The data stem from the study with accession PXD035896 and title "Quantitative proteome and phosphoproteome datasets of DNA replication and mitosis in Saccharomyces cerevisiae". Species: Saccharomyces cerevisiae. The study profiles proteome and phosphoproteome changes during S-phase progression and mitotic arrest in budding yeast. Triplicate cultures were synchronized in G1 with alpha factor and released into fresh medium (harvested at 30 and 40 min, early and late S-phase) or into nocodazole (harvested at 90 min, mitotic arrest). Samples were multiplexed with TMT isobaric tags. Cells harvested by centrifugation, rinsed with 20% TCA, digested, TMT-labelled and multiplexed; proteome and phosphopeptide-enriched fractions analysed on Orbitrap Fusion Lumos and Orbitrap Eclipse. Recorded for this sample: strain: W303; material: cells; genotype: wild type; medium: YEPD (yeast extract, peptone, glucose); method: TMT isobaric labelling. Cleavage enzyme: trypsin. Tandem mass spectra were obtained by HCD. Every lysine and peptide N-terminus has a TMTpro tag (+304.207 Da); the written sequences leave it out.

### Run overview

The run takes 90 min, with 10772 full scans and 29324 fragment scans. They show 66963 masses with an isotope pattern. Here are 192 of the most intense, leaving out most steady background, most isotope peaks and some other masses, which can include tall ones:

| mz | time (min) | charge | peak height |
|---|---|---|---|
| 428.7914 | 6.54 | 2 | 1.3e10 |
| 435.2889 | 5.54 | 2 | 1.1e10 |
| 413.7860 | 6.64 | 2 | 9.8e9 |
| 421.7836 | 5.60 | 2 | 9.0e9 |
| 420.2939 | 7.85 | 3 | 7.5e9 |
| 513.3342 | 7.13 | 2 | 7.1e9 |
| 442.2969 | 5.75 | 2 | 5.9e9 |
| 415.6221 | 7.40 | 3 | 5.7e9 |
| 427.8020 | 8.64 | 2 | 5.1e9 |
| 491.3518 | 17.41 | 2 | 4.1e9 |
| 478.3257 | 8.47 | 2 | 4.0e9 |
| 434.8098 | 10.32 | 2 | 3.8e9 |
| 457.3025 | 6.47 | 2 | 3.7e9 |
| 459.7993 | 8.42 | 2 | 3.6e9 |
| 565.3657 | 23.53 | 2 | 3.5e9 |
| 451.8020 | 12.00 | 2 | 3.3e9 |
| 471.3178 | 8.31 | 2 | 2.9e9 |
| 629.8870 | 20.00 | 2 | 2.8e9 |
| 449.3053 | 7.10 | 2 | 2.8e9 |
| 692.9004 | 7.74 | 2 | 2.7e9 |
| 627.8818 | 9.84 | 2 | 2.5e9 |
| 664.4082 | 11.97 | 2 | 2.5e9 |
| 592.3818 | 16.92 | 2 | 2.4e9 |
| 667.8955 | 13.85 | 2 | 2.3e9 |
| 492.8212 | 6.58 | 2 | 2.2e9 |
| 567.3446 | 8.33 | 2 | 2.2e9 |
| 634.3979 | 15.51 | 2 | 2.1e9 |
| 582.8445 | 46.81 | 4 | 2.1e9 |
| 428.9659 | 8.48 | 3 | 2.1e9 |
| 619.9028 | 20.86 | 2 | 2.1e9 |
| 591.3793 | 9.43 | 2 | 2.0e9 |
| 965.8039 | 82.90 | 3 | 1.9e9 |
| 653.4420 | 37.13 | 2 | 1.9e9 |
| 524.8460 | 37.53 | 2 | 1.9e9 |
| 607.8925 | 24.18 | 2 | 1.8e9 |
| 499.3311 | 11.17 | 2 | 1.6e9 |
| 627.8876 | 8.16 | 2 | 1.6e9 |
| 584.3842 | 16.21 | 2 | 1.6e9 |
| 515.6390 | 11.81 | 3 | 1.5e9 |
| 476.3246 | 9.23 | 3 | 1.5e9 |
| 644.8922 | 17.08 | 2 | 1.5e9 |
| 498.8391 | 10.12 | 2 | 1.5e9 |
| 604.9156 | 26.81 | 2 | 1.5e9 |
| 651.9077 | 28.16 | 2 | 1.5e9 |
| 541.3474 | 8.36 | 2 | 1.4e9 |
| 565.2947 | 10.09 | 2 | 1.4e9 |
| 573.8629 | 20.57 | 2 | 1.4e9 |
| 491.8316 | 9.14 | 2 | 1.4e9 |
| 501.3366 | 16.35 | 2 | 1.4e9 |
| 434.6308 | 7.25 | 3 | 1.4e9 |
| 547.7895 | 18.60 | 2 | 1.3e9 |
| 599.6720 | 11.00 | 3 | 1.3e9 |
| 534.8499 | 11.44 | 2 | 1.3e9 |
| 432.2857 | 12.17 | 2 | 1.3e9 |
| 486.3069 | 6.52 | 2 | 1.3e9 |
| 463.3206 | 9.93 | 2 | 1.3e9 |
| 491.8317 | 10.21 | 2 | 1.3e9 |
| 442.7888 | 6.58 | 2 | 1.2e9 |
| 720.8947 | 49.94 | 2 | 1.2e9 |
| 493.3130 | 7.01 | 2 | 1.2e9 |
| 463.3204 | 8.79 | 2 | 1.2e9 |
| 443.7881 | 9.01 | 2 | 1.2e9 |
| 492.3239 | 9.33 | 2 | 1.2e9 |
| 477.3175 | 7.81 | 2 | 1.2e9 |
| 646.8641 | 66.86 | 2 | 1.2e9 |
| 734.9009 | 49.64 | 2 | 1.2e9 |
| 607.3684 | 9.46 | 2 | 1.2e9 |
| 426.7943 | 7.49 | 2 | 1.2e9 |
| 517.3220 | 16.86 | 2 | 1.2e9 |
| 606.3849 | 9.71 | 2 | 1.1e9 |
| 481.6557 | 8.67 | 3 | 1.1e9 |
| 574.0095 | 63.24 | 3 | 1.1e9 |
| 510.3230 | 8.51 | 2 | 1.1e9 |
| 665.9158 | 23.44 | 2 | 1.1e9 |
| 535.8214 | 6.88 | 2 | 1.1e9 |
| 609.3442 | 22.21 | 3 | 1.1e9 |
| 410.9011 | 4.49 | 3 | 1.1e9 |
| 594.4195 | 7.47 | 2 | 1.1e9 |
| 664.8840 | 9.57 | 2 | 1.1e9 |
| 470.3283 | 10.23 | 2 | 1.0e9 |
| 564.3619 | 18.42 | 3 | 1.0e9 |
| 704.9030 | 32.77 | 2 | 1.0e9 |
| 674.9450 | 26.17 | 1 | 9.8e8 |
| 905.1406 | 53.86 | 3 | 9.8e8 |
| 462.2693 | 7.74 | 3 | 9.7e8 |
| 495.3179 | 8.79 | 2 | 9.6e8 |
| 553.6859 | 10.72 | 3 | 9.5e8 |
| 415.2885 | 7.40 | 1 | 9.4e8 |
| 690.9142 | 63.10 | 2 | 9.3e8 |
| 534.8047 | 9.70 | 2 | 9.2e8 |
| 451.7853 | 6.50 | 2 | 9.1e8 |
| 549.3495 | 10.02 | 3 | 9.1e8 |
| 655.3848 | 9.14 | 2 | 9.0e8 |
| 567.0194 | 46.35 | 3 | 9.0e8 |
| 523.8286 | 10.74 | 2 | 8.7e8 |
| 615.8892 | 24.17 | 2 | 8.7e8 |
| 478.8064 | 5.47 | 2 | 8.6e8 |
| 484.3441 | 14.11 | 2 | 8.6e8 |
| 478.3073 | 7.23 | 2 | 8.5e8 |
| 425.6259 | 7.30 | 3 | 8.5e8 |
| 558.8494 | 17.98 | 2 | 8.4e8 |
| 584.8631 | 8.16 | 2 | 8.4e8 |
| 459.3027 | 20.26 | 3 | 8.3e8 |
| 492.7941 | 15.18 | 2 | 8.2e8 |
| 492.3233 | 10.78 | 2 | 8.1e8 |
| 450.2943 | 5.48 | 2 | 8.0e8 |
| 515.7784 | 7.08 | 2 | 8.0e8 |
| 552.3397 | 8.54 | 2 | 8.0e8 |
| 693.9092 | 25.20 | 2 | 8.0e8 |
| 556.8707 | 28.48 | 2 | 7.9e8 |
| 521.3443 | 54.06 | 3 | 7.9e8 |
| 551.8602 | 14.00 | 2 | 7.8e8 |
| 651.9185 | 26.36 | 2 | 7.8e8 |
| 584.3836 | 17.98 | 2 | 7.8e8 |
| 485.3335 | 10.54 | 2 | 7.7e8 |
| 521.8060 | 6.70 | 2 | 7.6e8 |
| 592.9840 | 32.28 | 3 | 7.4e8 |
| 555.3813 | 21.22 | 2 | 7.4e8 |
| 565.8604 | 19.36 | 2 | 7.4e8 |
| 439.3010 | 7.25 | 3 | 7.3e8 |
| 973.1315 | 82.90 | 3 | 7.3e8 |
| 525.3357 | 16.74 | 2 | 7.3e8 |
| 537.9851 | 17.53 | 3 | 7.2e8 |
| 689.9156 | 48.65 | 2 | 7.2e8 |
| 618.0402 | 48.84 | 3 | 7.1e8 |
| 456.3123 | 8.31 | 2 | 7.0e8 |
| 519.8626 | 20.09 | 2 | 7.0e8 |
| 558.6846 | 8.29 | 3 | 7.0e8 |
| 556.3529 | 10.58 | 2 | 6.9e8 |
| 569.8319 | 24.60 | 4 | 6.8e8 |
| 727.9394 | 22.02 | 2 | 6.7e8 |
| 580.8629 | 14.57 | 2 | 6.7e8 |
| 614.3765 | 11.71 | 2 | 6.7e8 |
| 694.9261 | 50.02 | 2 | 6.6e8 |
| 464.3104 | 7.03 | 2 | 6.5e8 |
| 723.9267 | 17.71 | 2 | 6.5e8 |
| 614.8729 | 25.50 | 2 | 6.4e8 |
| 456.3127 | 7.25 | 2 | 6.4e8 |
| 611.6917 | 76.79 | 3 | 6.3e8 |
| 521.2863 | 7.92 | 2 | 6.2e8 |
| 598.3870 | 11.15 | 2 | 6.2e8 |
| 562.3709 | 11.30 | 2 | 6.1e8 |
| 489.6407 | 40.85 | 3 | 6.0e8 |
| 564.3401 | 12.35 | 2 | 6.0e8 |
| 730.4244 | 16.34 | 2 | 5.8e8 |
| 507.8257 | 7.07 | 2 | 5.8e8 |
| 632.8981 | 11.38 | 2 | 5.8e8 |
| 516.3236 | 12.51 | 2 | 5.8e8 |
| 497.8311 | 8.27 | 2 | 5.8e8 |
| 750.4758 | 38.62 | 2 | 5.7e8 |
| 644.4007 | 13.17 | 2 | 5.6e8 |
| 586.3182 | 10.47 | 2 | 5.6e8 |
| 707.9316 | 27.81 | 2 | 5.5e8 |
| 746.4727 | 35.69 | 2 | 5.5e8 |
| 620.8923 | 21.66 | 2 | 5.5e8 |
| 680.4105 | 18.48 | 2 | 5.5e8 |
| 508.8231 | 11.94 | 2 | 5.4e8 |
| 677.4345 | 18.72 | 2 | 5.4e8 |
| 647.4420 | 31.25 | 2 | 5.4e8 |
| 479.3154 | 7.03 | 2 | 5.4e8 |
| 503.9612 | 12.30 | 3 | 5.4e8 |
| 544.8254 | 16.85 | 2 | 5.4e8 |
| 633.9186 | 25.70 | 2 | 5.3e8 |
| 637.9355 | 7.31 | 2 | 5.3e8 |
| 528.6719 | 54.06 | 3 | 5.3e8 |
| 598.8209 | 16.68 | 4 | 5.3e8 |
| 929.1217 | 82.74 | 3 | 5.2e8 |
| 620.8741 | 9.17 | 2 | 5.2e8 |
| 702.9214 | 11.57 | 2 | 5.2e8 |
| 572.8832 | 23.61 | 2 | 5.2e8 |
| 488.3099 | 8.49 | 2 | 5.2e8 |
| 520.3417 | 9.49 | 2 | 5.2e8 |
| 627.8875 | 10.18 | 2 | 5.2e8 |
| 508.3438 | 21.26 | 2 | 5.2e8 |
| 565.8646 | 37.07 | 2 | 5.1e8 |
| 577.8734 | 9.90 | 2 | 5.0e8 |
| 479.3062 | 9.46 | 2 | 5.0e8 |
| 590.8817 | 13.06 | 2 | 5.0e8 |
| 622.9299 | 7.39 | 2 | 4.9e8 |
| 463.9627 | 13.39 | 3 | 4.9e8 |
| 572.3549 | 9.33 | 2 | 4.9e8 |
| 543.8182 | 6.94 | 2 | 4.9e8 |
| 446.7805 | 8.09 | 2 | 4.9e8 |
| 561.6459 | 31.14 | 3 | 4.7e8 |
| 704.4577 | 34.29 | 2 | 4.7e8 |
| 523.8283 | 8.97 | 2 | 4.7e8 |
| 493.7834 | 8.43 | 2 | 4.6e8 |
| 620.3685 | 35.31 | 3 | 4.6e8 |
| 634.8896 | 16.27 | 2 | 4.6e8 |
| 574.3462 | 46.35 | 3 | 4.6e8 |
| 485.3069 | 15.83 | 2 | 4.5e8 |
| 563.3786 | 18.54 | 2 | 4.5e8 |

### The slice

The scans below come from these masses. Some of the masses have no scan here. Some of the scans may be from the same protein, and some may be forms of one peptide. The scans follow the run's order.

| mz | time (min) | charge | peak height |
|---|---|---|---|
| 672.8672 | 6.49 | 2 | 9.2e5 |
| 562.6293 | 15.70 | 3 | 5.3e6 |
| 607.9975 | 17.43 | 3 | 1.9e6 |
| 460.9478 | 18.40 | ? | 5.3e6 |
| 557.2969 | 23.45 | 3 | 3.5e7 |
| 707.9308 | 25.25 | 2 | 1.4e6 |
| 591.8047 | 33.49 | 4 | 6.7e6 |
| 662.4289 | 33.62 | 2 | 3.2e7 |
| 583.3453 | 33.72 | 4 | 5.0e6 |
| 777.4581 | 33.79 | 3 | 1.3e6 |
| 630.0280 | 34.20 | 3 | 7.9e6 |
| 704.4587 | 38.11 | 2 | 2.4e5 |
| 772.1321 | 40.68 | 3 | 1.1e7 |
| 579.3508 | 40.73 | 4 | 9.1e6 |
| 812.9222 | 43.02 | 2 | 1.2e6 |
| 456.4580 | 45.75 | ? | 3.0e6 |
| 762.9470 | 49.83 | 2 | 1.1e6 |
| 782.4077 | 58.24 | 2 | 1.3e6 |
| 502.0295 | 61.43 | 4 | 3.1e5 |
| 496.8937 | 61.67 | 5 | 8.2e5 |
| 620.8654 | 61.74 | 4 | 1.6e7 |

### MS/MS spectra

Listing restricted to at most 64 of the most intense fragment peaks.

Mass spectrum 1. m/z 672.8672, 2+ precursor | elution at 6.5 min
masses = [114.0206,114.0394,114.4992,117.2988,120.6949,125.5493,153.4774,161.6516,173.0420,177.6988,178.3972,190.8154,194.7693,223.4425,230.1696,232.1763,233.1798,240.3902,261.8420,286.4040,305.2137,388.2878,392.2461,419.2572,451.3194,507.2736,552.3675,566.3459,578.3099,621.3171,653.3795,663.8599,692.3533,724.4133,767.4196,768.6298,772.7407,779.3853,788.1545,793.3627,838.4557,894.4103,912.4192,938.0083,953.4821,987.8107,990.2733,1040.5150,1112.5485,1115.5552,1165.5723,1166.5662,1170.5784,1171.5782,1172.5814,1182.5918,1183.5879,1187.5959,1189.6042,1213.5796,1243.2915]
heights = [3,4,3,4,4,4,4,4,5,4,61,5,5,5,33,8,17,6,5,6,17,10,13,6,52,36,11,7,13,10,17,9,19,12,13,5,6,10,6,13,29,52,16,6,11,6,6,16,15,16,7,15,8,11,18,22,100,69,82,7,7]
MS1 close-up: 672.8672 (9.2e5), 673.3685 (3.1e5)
Top hit: SDANSDK (very strong, 99%)
From: Pre-mRNA-splicing factor CWC26 (BUD13, P46947)
Ion assignments:
  305.2137 whole tag
  392.2461 b1
  451.3194 y1
  507.2736 b2
  566.3459 y2
  578.3099 b3
  653.3795 y3
  663.8599 p-H2O++
  692.3533 b4
  767.4196 y4
  779.3853 b5
  838.4557 y5
  894.4103 b6
  953.4821 y6

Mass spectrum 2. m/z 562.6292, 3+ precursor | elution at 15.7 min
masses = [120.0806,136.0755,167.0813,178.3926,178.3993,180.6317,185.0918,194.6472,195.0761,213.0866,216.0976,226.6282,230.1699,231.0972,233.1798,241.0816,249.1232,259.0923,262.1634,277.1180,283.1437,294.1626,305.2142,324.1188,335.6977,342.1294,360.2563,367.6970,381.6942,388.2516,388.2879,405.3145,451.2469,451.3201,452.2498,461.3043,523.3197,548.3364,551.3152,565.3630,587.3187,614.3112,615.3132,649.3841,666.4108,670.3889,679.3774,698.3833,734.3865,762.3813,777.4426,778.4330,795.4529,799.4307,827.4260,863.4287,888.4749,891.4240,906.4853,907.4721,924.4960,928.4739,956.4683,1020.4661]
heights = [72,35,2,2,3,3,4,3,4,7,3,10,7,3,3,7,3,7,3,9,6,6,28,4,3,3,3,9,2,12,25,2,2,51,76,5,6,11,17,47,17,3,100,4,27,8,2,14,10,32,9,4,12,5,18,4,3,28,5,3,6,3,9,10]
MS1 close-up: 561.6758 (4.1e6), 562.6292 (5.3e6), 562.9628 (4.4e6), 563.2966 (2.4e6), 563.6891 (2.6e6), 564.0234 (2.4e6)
Top hit: M(+15.99)YFEETNK (very strong, 99%)
From: 1,3-beta-glucanosyltransferase GAS1 (GAS1, P22146)
Ion assignments:
  120.0806 imm. F
  136.0755 imm. Y
  213.0866 ET-H2O internal
  216.0976 TN internal
  231.0972 ET internal
  241.0816 EE-H2O internal
  249.1232 FE-CO internal
  259.0923 EE internal
  277.1180 FE internal
  305.2142 whole tag
  451.3201 y1
  452.2498 b1
  548.3364 y2-NH3
  551.3152 b2-CH4SO
  565.3630 y2
  587.3187 a2
  615.3132 b2
  649.3841 y3-NH3
  666.4108 y3
  698.3833 b3-CH4SO
  734.3865 a3
  762.3813 b3
  777.4426 y4-H2O
  778.4330 y4-NH3
  795.4529 y4
  827.4260 b4-CH4SO
  863.4287 a4
  891.4240 b4
  906.4853 y5-H2O
  907.4721 y5-NH3
  924.4960 y5
  956.4683 b5-CH4SO
  1020.4661 b5

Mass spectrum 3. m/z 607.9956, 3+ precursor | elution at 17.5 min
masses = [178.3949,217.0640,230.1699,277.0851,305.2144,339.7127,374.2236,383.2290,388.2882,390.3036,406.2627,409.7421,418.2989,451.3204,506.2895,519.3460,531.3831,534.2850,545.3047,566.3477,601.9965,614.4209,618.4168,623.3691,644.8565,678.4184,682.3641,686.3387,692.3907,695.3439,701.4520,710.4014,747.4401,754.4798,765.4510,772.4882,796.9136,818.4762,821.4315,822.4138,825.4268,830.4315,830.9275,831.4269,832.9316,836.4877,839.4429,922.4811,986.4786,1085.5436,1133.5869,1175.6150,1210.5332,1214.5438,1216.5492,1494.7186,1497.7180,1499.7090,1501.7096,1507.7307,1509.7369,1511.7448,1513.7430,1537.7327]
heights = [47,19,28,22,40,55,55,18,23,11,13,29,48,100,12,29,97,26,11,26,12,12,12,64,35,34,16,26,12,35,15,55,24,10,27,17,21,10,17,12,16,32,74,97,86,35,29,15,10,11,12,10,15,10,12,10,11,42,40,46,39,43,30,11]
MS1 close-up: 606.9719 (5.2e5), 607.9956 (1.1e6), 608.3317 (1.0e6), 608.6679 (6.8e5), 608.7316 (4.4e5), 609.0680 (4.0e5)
Top hit: LIM(+15.99)SAM(+15.99)ESGDK (strong, 90%)
From: Protein STB3 (STB3, Q12427)
Ion assignments:
  305.2144 whole tag
  390.3036 a1
  418.2989 b1
  451.3204 y1
  531.3831 b2
  566.3477 y2
  614.4209 b3-CH4SO
  623.3691 y3
  678.4184 b3
  692.3907 y4-H2O
  701.4520 b4-CH4SO
  710.4014 y4
  747.4401 b4-H2O
  765.4510 b4
  772.4882 b5-CH4SO
  818.4762 b5-H2O
  821.4315 y5-H2O
  822.4138 y5-NH3
  836.4877 b5
  839.4429 y5
  922.4811 y6-CH4SO
  986.4786 y6

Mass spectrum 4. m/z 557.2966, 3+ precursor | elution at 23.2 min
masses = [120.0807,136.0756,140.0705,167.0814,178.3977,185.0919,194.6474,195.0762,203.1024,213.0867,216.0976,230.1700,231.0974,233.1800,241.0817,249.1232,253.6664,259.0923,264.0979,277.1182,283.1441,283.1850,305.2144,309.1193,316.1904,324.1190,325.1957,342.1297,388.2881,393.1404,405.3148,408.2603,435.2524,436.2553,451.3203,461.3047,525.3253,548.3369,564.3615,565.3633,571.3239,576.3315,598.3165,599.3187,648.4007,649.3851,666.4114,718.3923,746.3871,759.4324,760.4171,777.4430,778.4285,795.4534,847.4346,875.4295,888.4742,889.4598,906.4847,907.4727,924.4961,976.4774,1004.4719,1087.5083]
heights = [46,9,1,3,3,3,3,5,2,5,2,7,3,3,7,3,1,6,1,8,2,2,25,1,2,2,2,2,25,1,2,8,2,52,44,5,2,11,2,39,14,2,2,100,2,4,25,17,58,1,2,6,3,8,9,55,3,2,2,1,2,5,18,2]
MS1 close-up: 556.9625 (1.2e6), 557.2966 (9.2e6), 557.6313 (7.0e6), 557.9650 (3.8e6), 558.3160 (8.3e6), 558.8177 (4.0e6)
Relative to scan 2, this peptide measures about 16.00 Da lighter. Recurring here: scan 2's y1, y2, y3, y4 and y5. Shifted by that mass: scan 2's b1 to 436.2553, b2 to 599.3187, b3 to 746.3871, b4 to 875.4295, b5 to 1004.4719.
Top hit: MYFEETNK (very strong, 99%)
From: 1,3-beta-glucanosyltransferase GAS1 (GAS1, P22146)
Ion assignments:
  120.0807 imm. F
  136.0756 imm. Y
  203.1024 ET-CO internal
  213.0867 ET-H2O internal
  216.0976 TN internal
  231.0974 ET internal
  241.0817 EE-H2O internal
  249.1232 FE-CO internal
  259.0923 EE internal
  277.1182 FE internal
  283.1850 y2++
  305.2144 whole tag
  325.1957 y3-NH3++
  408.2603 a1
  436.2553 b1
  451.3203 y1
  548.3369 y2-NH3
  565.3633 y2
  571.3239 a2
  599.3187 b2
  648.4007 y3-H2O
  649.3851 y3-NH3
  666.4114 y3
  718.3923 a3
  746.3871 b3
  777.4430 y4-H2O
  778.4285 y4-NH3
  795.4534 y4
  847.4346 a4
  875.4295 b4
  906.4847 y5-H2O
  907.4727 y5-NH3
  924.4961 y5
  976.4774 a5
  1004.4719 b5
  1087.5083 b6-H2O

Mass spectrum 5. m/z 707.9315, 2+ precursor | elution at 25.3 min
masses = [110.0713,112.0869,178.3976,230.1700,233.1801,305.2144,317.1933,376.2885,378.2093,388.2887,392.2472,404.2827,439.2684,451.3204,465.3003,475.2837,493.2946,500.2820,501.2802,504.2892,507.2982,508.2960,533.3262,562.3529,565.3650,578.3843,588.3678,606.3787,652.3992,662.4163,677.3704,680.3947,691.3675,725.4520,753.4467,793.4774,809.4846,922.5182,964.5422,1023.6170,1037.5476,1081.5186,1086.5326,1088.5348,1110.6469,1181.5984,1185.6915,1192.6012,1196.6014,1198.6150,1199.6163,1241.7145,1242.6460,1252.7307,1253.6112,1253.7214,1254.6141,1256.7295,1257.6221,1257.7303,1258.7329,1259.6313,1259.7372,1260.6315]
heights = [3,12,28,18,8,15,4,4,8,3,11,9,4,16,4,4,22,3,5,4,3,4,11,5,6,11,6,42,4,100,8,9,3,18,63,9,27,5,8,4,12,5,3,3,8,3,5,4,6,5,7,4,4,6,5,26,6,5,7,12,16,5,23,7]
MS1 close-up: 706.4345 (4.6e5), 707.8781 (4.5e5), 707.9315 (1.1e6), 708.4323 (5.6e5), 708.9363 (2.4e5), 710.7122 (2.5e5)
Top hit: STLFPNK (very strong, 99%)
From: Protein STB3 (STB3, Q12427) (or a close relative)
Ion assignments:
  305.2144 whole tag
  392.2472 b1
  451.3204 y1
  465.3003 a2
  475.2837 b2-H2O
  493.2946 b2
  565.3650 y2
  578.3843 a3
  588.3678 b3-H2O
  606.3787 b3
  662.4163 y3
  725.4520 a4
  753.4467 b4
  809.4846 y4
  964.5422 b6
  1023.6170 y6

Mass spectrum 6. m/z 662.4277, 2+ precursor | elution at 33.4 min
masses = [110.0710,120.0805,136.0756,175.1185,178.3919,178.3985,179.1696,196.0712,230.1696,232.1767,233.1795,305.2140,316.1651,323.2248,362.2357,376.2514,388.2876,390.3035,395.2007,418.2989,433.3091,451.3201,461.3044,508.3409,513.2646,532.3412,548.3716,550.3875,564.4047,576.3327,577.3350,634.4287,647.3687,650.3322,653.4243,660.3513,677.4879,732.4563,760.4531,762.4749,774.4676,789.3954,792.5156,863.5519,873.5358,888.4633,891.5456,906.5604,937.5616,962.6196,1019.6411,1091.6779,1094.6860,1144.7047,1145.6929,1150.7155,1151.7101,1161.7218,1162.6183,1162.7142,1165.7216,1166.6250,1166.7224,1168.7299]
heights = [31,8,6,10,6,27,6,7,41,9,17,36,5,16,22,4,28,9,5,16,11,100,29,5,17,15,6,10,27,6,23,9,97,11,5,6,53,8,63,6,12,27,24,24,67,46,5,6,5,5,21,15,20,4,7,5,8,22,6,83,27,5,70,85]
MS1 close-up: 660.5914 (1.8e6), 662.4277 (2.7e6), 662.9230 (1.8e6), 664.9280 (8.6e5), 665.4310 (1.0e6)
Top hit: GVADLIK (very strong, 99%)
From: tRNA(Thr) (cytosine(32)-N(3))-methyltransferase (ABP140, Q08641)
Ion assignments:
  305.2140 whole tag
  362.2357 b1
  433.3091 a2
  451.3201 y1
  461.3044 b2
  532.3412 b3
  564.4047 y2
  647.3687 b4
  653.4243 p-H2O++
  677.4879 y3
  732.4563 a5
  760.4531 b5
  792.5156 y4
  863.5519 y5
  873.5358 b6
  962.6196 y6

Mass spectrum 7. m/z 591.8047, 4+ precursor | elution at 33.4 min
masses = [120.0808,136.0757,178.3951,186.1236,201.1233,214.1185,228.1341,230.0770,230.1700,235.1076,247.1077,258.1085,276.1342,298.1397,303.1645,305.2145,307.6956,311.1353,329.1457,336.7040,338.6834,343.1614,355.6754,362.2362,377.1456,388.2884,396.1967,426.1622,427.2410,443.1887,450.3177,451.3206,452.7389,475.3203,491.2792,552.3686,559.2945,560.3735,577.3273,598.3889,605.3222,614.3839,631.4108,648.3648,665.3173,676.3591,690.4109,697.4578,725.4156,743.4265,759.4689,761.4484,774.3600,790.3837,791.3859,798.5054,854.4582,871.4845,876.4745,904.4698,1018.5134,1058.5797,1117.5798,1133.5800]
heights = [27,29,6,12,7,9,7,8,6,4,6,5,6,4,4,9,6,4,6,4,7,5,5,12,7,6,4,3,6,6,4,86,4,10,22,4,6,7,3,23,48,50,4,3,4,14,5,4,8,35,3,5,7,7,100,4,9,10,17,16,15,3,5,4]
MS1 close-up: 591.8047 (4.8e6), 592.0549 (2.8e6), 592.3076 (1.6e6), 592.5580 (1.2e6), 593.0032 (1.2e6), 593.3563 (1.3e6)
Top hit: GENADINVNDFQEYK (very strong, 99%)
From: tRNA(Thr) (cytosine(32)-N(3))-methyltransferase (ABP140, Q08641)
Ion assignments:
  120.0808 imm. F
  136.0757 imm. Y
  186.1236 NV-CO internal
  214.1185 NV internal
  228.1341 IN internal
  230.0770 ND internal
  258.1085 QE internal
  276.1342 FQ internal
  305.2145 whole tag
  307.6956 y2++
  329.1457 VND internal
  343.1614 DIN internal
  362.2362 b1
  377.1456 NDF internal
  427.2410 y4-H2O++
  443.1887 NVND internal
  451.3206 y1
  491.2792 b2
  577.3273 a3
  605.3222 b3
  614.3839 y2
  648.3648 a4
  676.3591 b4
  725.4156 y3-H2O
  743.4265 y3
  774.3600 b5-NH3
  791.3859 b5
  854.4582 y4-NH3
  871.4845 y4
  876.4745 a6
  904.4698 b6
  1018.5134 b7
  1117.5798 b8
  1133.5800 y6

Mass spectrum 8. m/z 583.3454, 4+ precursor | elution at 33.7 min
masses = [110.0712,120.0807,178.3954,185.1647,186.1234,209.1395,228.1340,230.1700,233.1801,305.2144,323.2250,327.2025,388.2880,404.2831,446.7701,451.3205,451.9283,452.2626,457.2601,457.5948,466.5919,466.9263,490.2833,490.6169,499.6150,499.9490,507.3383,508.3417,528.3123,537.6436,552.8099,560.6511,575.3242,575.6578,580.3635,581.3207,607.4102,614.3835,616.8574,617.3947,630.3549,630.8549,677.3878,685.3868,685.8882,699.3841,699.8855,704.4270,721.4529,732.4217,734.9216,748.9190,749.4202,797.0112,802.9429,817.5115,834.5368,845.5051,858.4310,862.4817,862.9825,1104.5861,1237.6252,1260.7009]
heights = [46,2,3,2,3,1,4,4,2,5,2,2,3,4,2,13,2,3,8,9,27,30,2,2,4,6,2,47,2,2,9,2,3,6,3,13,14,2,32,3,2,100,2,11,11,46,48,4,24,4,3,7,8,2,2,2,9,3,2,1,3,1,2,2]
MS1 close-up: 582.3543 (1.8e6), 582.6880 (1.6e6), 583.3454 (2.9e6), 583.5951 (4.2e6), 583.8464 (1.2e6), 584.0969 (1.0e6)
Top hit: VFNARPDGVHVINVGK (very strong, 99%)
From: Small ribosomal subunit protein uS2B (RPS0B, P46654) (or a close relative)
Ion assignments:
  110.0712 imm. H
  120.0807 imm. F
  228.1340 IN internal
  305.2144 whole tag
  327.2025 VIN internal
  404.2831 b1
  446.7701 b5++
  451.3205 y1
  466.5919 b10+++
  466.9263 b10+++ 13C
  499.6150 b11+++
  499.9490 b11+++ 13C
  508.3417 y2
  552.8099 b7++
  575.3242 b13+++
  575.6578 b13+++ 13C
  581.3207 b8++
  607.4102 y3
  630.8549 b9++
  699.3841 b10++
  699.8855 b10++ 13C
  704.4270 y4-NH3
  721.4529 y4
  748.9190 b11++
  749.4202 b11++ 13C
  817.5115 y5-NH3
  834.5368 y5
  862.4817 b13++
  862.9825 b13++ 13C
  1260.7009 b9

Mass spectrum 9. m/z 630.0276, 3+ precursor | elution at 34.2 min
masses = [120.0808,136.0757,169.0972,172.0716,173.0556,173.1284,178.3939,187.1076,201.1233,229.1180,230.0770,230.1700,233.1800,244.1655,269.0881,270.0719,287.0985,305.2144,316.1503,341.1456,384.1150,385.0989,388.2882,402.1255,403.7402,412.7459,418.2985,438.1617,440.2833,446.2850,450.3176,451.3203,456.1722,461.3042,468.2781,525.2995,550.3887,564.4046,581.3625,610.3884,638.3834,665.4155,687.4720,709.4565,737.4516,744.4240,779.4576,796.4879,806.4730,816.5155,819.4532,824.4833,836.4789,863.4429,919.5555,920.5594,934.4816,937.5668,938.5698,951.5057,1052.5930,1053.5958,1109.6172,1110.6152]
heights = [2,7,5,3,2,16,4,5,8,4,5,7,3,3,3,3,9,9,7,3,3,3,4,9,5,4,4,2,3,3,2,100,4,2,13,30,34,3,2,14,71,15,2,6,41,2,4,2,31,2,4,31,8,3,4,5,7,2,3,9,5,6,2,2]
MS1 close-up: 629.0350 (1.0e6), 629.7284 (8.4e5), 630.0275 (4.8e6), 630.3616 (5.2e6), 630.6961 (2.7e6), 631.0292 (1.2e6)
Top hit: YGLVSIDGNDVK (very strong, 99%)
From: 1,3-beta-glucanosyltransferase GAS1 (GAS1, P22146)
Ion assignments:
  136.0757 imm. Y
  169.0972 VS-H2O internal
  172.0716 GN internal
  173.0556 DG internal
  173.1284 SI-CO internal
  187.1076 VS internal
  201.1233 SI internal
  229.1180 ID internal
  230.0770 ND internal
  287.0985 DGN internal
  305.2144 whole tag
  316.1503 SID internal
  402.1255 DGND internal
  440.2833 a1
  451.3203 y1
  468.2781 b1
  525.2995 b2
  550.3887 y2
  610.3884 a3
  638.3834 b3
  665.4155 y3
  709.4565 a4
  737.4516 b4
  779.4576 y4
  796.4879 a5
  806.4730 b5-H2O
  819.4532 y5-NH3
  824.4833 b5
  836.4789 y5
  919.5555 b6-H2O
  934.4816 y6-NH3
  937.5668 b6
  951.5057 y6
  1052.5930 b7
  1053.5958 b7 13C
  1109.6172 b8
  1110.6152 b8 13C

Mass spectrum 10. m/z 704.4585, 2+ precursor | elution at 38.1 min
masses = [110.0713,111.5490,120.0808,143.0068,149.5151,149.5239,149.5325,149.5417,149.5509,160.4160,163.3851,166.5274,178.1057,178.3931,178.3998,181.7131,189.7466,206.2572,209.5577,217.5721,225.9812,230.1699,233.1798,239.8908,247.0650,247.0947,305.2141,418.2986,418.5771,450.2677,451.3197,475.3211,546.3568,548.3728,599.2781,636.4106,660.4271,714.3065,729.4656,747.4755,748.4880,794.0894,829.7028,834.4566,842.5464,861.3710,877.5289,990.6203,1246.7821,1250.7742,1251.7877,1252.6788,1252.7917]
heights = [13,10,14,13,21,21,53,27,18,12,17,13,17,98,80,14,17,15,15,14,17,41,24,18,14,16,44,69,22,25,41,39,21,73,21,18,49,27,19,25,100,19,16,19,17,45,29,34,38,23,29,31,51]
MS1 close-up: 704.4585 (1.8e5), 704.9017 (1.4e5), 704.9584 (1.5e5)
Top hit: LIEISPK (moderate, 70%); or other (very weak, 30%)
From: Phosphatidate cytidylyltransferase (CDS1, P38221), if the peptide is right
Ion assignments:
  305.2141 whole tag
  418.2986 b1
  451.3197 y1
  548.3728 y2
  660.4271 b3
  748.4880 y4
  877.5289 y5
  990.6203 y6

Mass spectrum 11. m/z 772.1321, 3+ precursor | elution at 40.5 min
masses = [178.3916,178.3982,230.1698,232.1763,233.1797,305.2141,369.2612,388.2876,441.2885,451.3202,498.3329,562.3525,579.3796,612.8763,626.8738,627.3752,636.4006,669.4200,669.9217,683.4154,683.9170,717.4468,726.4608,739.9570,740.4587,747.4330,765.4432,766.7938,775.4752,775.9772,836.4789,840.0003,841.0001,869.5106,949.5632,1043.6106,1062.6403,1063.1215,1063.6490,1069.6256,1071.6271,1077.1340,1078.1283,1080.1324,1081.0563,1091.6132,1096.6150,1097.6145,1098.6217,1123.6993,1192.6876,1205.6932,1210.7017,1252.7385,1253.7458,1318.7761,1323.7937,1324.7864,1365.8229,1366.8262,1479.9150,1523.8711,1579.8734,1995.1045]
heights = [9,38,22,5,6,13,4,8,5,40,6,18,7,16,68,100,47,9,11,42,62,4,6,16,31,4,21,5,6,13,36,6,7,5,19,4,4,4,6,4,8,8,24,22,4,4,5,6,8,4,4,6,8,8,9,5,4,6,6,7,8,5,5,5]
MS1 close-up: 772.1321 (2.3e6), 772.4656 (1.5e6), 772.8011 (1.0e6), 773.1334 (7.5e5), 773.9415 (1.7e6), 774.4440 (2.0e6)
Top hit: KGSLEEIIAEGQK (very strong, 99%)
From: Large ribosomal subunit protein P2B (RPP2B, P02400)
Ion assignments:
  305.2141 whole tag
  369.2612 b1++
  441.2885 b3++
  451.3202 y1
  562.3525 b5++
  579.3796 y2
  626.8738 b6++
  627.3752 b6++ 13C
  636.4006 y3
  683.4154 b7++
  683.9170 b7++ 13C
  739.9570 b8++
  747.4330 y4-H2O
  765.4432 y4
  775.4752 b9++
  836.4789 y5
  840.0003 b10++
  949.5632 y6
  1062.6403 y7
  1123.6993 b5
  1252.7385 b6
  1253.7458 b6 13C
  1365.8229 b7
  1366.8262 b7 13C

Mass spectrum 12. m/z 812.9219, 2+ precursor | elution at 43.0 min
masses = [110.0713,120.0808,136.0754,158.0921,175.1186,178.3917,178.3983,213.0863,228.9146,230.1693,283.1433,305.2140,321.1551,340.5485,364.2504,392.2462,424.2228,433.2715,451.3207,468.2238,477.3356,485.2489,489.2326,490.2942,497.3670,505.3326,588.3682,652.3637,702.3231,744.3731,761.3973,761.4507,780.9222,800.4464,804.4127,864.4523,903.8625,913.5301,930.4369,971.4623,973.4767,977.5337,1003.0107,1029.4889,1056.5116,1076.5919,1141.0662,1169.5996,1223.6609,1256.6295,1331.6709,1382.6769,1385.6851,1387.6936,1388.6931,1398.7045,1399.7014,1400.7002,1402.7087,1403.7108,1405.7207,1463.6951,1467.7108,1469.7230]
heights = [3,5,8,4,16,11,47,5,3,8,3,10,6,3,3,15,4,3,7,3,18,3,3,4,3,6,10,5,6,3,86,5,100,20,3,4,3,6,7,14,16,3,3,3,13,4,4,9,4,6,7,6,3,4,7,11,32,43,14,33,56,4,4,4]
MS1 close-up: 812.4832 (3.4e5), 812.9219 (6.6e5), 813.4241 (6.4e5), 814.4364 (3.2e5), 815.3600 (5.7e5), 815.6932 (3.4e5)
Top hit: SIM(+15.99)PDLYFYR (very strong, 99%)
From: Small ribosomal subunit protein uS2B (RPS0B, P46654) (or a close relative)
Ion assignments:
  120.0808 imm. F
  136.0754 imm. Y
  158.0921 y1-NH3
  175.1186 y1
  305.2140 whole tag
  321.1551 y2-NH3
  364.2504 a1
  392.2462 b1
  424.2228 LYF internal
  468.2238 y3-NH3
  477.3356 a2
  485.2489 y3
  489.2326 PDLY internal
  505.3326 b2
  588.3682 b3-CH4SO
  652.3637 b3
  744.3731 y5-NH3
  761.3973 y5
  780.9222 p-CH4SO++
  800.4464 b5-CH4SO
  804.4127 p-NH3++
  864.4523 b5
  913.5301 b6-CH4SO
  973.4767 y7
  977.5337 b6
  1056.5116 y8-CH4SO
  1076.5919 b7-CH4SO
  1169.5996 y9-CH4SO
  1223.6609 b8-CH4SO

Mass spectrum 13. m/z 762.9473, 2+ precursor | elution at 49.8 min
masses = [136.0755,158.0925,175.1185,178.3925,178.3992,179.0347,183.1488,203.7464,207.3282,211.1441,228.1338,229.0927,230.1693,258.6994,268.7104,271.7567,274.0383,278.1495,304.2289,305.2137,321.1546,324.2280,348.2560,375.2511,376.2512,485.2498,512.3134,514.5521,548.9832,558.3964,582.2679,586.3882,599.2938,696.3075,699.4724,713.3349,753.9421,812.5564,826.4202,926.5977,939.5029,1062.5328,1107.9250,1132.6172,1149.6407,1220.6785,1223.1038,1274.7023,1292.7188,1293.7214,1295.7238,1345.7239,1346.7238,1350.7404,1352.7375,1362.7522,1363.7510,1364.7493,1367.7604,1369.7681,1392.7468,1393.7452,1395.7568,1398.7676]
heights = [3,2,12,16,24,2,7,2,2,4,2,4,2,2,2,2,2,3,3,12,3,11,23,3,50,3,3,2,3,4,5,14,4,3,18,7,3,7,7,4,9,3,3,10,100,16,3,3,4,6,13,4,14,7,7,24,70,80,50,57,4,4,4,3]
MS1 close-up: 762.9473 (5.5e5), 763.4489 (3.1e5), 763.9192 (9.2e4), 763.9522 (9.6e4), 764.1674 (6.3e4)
Top hit: APILLNNFYR (very strong, 99%)
From: SET domain-containing protein 3 (SET3, P36124)
Ion assignments:
  136.0755 imm. Y
  158.0925 y1-NH3
  175.1185 y1
  305.2137 whole tag
  321.1546 y2-NH3
  324.2280 PIL internal
  348.2560 a1
  376.2512 b1
  485.2498 y3
  558.3964 a3
  582.2679 y4-NH3
  586.3882 b3
  599.2938 y4
  696.3075 y5-NH3
  699.4724 b4
  713.3349 y5
  753.9421 p-H2O++
  812.5564 b5
  826.4202 y6
  926.5977 b6
  939.5029 y7
  1132.6172 y9-NH3
  1149.6407 y9

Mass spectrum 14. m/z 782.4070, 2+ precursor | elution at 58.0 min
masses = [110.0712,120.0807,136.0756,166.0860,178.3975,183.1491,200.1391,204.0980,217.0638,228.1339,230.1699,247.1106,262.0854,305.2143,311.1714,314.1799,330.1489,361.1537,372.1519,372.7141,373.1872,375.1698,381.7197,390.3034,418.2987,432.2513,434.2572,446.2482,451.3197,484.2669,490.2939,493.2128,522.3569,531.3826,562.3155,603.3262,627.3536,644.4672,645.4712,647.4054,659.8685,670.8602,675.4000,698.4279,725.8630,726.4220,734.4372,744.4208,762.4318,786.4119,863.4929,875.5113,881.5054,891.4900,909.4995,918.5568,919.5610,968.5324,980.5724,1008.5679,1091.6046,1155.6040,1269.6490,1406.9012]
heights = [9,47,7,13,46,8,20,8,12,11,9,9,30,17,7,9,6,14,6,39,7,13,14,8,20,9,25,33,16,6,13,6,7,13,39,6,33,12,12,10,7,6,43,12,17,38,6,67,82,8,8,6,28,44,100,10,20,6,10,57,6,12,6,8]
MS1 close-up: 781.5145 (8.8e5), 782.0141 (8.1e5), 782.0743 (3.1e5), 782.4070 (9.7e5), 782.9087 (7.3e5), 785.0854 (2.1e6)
Top hit: EQLSFVM(+15.99)NLY (very strong, 99%)
From: 1,3-beta-glucanosyltransferase GAS1 (GAS1, P22146)
Ion assignments:
  120.0807 imm. F
  136.0756 imm. Y
  200.1391 NL-CO internal
  228.1339 NL internal
  247.1106 VM(+15.99) internal
  262.0854 M(+15.99)N internal
  305.2143 whole tag
  361.1537 VM(+15.99)N internal
  375.1698 M(+15.99)NL internal
  434.2572 b1
  562.3155 b2
  647.4054 a3
  675.4000 b3
  734.4372 a4
  744.4208 b4-H2O
  762.4318 b4
  881.5054 a5
  891.4900 b5-H2O
  909.4995 b5
  980.5724 a6
  1008.5679 b6
  1091.6046 b7-CH4SO
  1155.6040 b7
  1269.6490 b8

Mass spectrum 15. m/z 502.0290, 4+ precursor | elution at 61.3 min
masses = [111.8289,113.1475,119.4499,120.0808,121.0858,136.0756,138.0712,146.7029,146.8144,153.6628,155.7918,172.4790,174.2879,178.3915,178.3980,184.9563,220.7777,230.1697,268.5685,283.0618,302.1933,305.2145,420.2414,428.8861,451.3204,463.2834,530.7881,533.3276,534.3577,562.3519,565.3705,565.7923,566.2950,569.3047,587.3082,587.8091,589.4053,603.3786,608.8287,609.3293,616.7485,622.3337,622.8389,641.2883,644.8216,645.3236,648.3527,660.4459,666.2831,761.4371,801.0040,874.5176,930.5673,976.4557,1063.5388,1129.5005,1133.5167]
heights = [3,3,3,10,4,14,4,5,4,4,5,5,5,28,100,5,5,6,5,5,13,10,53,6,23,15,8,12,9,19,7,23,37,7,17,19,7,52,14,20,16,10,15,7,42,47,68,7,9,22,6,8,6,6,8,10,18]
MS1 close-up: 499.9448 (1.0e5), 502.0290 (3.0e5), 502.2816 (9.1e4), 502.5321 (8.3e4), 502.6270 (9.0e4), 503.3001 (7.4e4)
Top hit: not identified

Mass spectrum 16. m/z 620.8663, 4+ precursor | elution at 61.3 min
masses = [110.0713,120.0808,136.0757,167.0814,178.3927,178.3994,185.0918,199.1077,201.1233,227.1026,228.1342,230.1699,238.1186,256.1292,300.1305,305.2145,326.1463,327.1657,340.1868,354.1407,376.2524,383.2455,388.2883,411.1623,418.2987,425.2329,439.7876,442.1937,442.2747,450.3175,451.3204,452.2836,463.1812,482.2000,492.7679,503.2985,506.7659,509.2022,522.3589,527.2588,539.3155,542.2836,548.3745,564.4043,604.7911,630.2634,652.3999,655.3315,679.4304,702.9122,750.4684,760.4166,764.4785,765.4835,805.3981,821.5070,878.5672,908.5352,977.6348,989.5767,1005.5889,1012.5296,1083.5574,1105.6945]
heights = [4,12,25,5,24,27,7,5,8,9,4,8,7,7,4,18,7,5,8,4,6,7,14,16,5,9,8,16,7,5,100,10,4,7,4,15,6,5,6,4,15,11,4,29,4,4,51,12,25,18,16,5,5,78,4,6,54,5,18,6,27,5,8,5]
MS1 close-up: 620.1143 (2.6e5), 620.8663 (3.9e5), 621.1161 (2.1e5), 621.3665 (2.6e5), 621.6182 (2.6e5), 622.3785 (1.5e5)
Top hit: AYLLLVQGGNAAPSAADIK (very strong, 99%)
From: Large ribosomal subunit protein P2B (RPP2B, P02400)
Ion assignments:
  136.0757 imm. Y
  167.0814 PS-H2O internal
  185.0918 PS internal
  228.1342 VQ internal
  238.1186 APS-H2O internal
  256.1292 APS internal
  300.1305 GGNA internal
  305.2145 whole tag
  327.1657 AAPS internal
  376.2524 b1
  442.1937 PSAAD internal
  451.3204 y1
  503.2985 y7++
  539.3155 b2
  564.4043 y2
  652.3999 b3
  679.4304 y3
  750.4684 y4
  765.4835 b4
  821.5070 y5
  878.5672 b5
  908.5352 y6
  977.6348 b6
  1005.5889 y7
  1105.6945 b7

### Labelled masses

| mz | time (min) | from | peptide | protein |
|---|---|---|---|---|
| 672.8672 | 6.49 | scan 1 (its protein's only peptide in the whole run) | SDANSDK | BUD13 (rests on one peptide) |
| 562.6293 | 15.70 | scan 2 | M(+15.99)YFEETNK | GAS1 |
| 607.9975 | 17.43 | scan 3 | LIM(+15.99)SAM(+15.99)ESGDK | STB3 |
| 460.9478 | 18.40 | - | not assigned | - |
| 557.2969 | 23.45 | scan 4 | MYFEETNK | GAS1 |
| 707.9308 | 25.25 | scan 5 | STLFPNK | STB3 (or a close relative) |
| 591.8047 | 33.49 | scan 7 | GENADINVNDFQEYK | ABP140 |
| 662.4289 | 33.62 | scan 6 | GVADLIK | ABP140 |
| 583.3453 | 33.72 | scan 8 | VFNARPDGVHVINVGK | RPS0B (or a close relative) |
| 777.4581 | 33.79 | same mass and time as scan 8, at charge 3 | VFNARPDGVHVINVGK | RPS0B (or a close relative) |
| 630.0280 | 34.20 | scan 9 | YGLVSIDGNDVK | GAS1 |
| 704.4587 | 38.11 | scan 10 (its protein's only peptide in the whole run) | LIEISPK (uncertain) | CDS1, if the peptide is right (rests on one peptide) |
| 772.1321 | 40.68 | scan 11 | KGSLEEIIAEGQK | RPP2B |
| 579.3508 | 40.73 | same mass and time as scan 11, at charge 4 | KGSLEEIIAEGQK | RPP2B |
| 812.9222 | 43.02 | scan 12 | SIM(+15.99)PDLYFYR | RPS0B (or a close relative) |
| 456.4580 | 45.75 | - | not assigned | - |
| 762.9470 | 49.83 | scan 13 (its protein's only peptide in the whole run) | APILLNNFYR | SET3 (rests on one peptide) |
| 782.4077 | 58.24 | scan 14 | EQLSFVM(+15.99)NLY | GAS1 |
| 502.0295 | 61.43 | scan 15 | not assigned | - |
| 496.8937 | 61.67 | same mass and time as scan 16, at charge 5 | AYLLLVQGGNAAPSAADIK | RPP2B |
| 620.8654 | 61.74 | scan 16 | AYLLLVQGGNAAPSAADIK | RPP2B |

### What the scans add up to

- Scans 2, 4, 9 and 14: 3 peptides of 1,3-beta-glucanosyltransferase GAS1 (GAS1, P22146). These scans cover residues 295-314 and 425-434 of its 559 residues.
- Scans 3 and 5: 2 peptides of Protein STB3 (STB3, Q12427). These scans cover residues 85-95 and 357-363 of its 513 residues. 1 of the peptides could also come from a close relative.
- Scans 6 and 7: 2 peptides of tRNA(Thr) (cytosine(32)-N(3))-methyltransferase (ABP140, Q08641). These scans cover residues 2-8 and 103-117 of its 628 residues.
- Scans 8 and 12: 2 peptides of Small ribosomal subunit protein uS2B (RPS0B, P46654). These scans cover residues 37-52 and 196-205 of its 252 residues. Each could also come from a close relative.
- Scans 11 and 16: 2 peptides of Large ribosomal subunit protein P2B (RPP2B, P02400). These scans cover residues 6-24 and 49-61 of its 110 residues.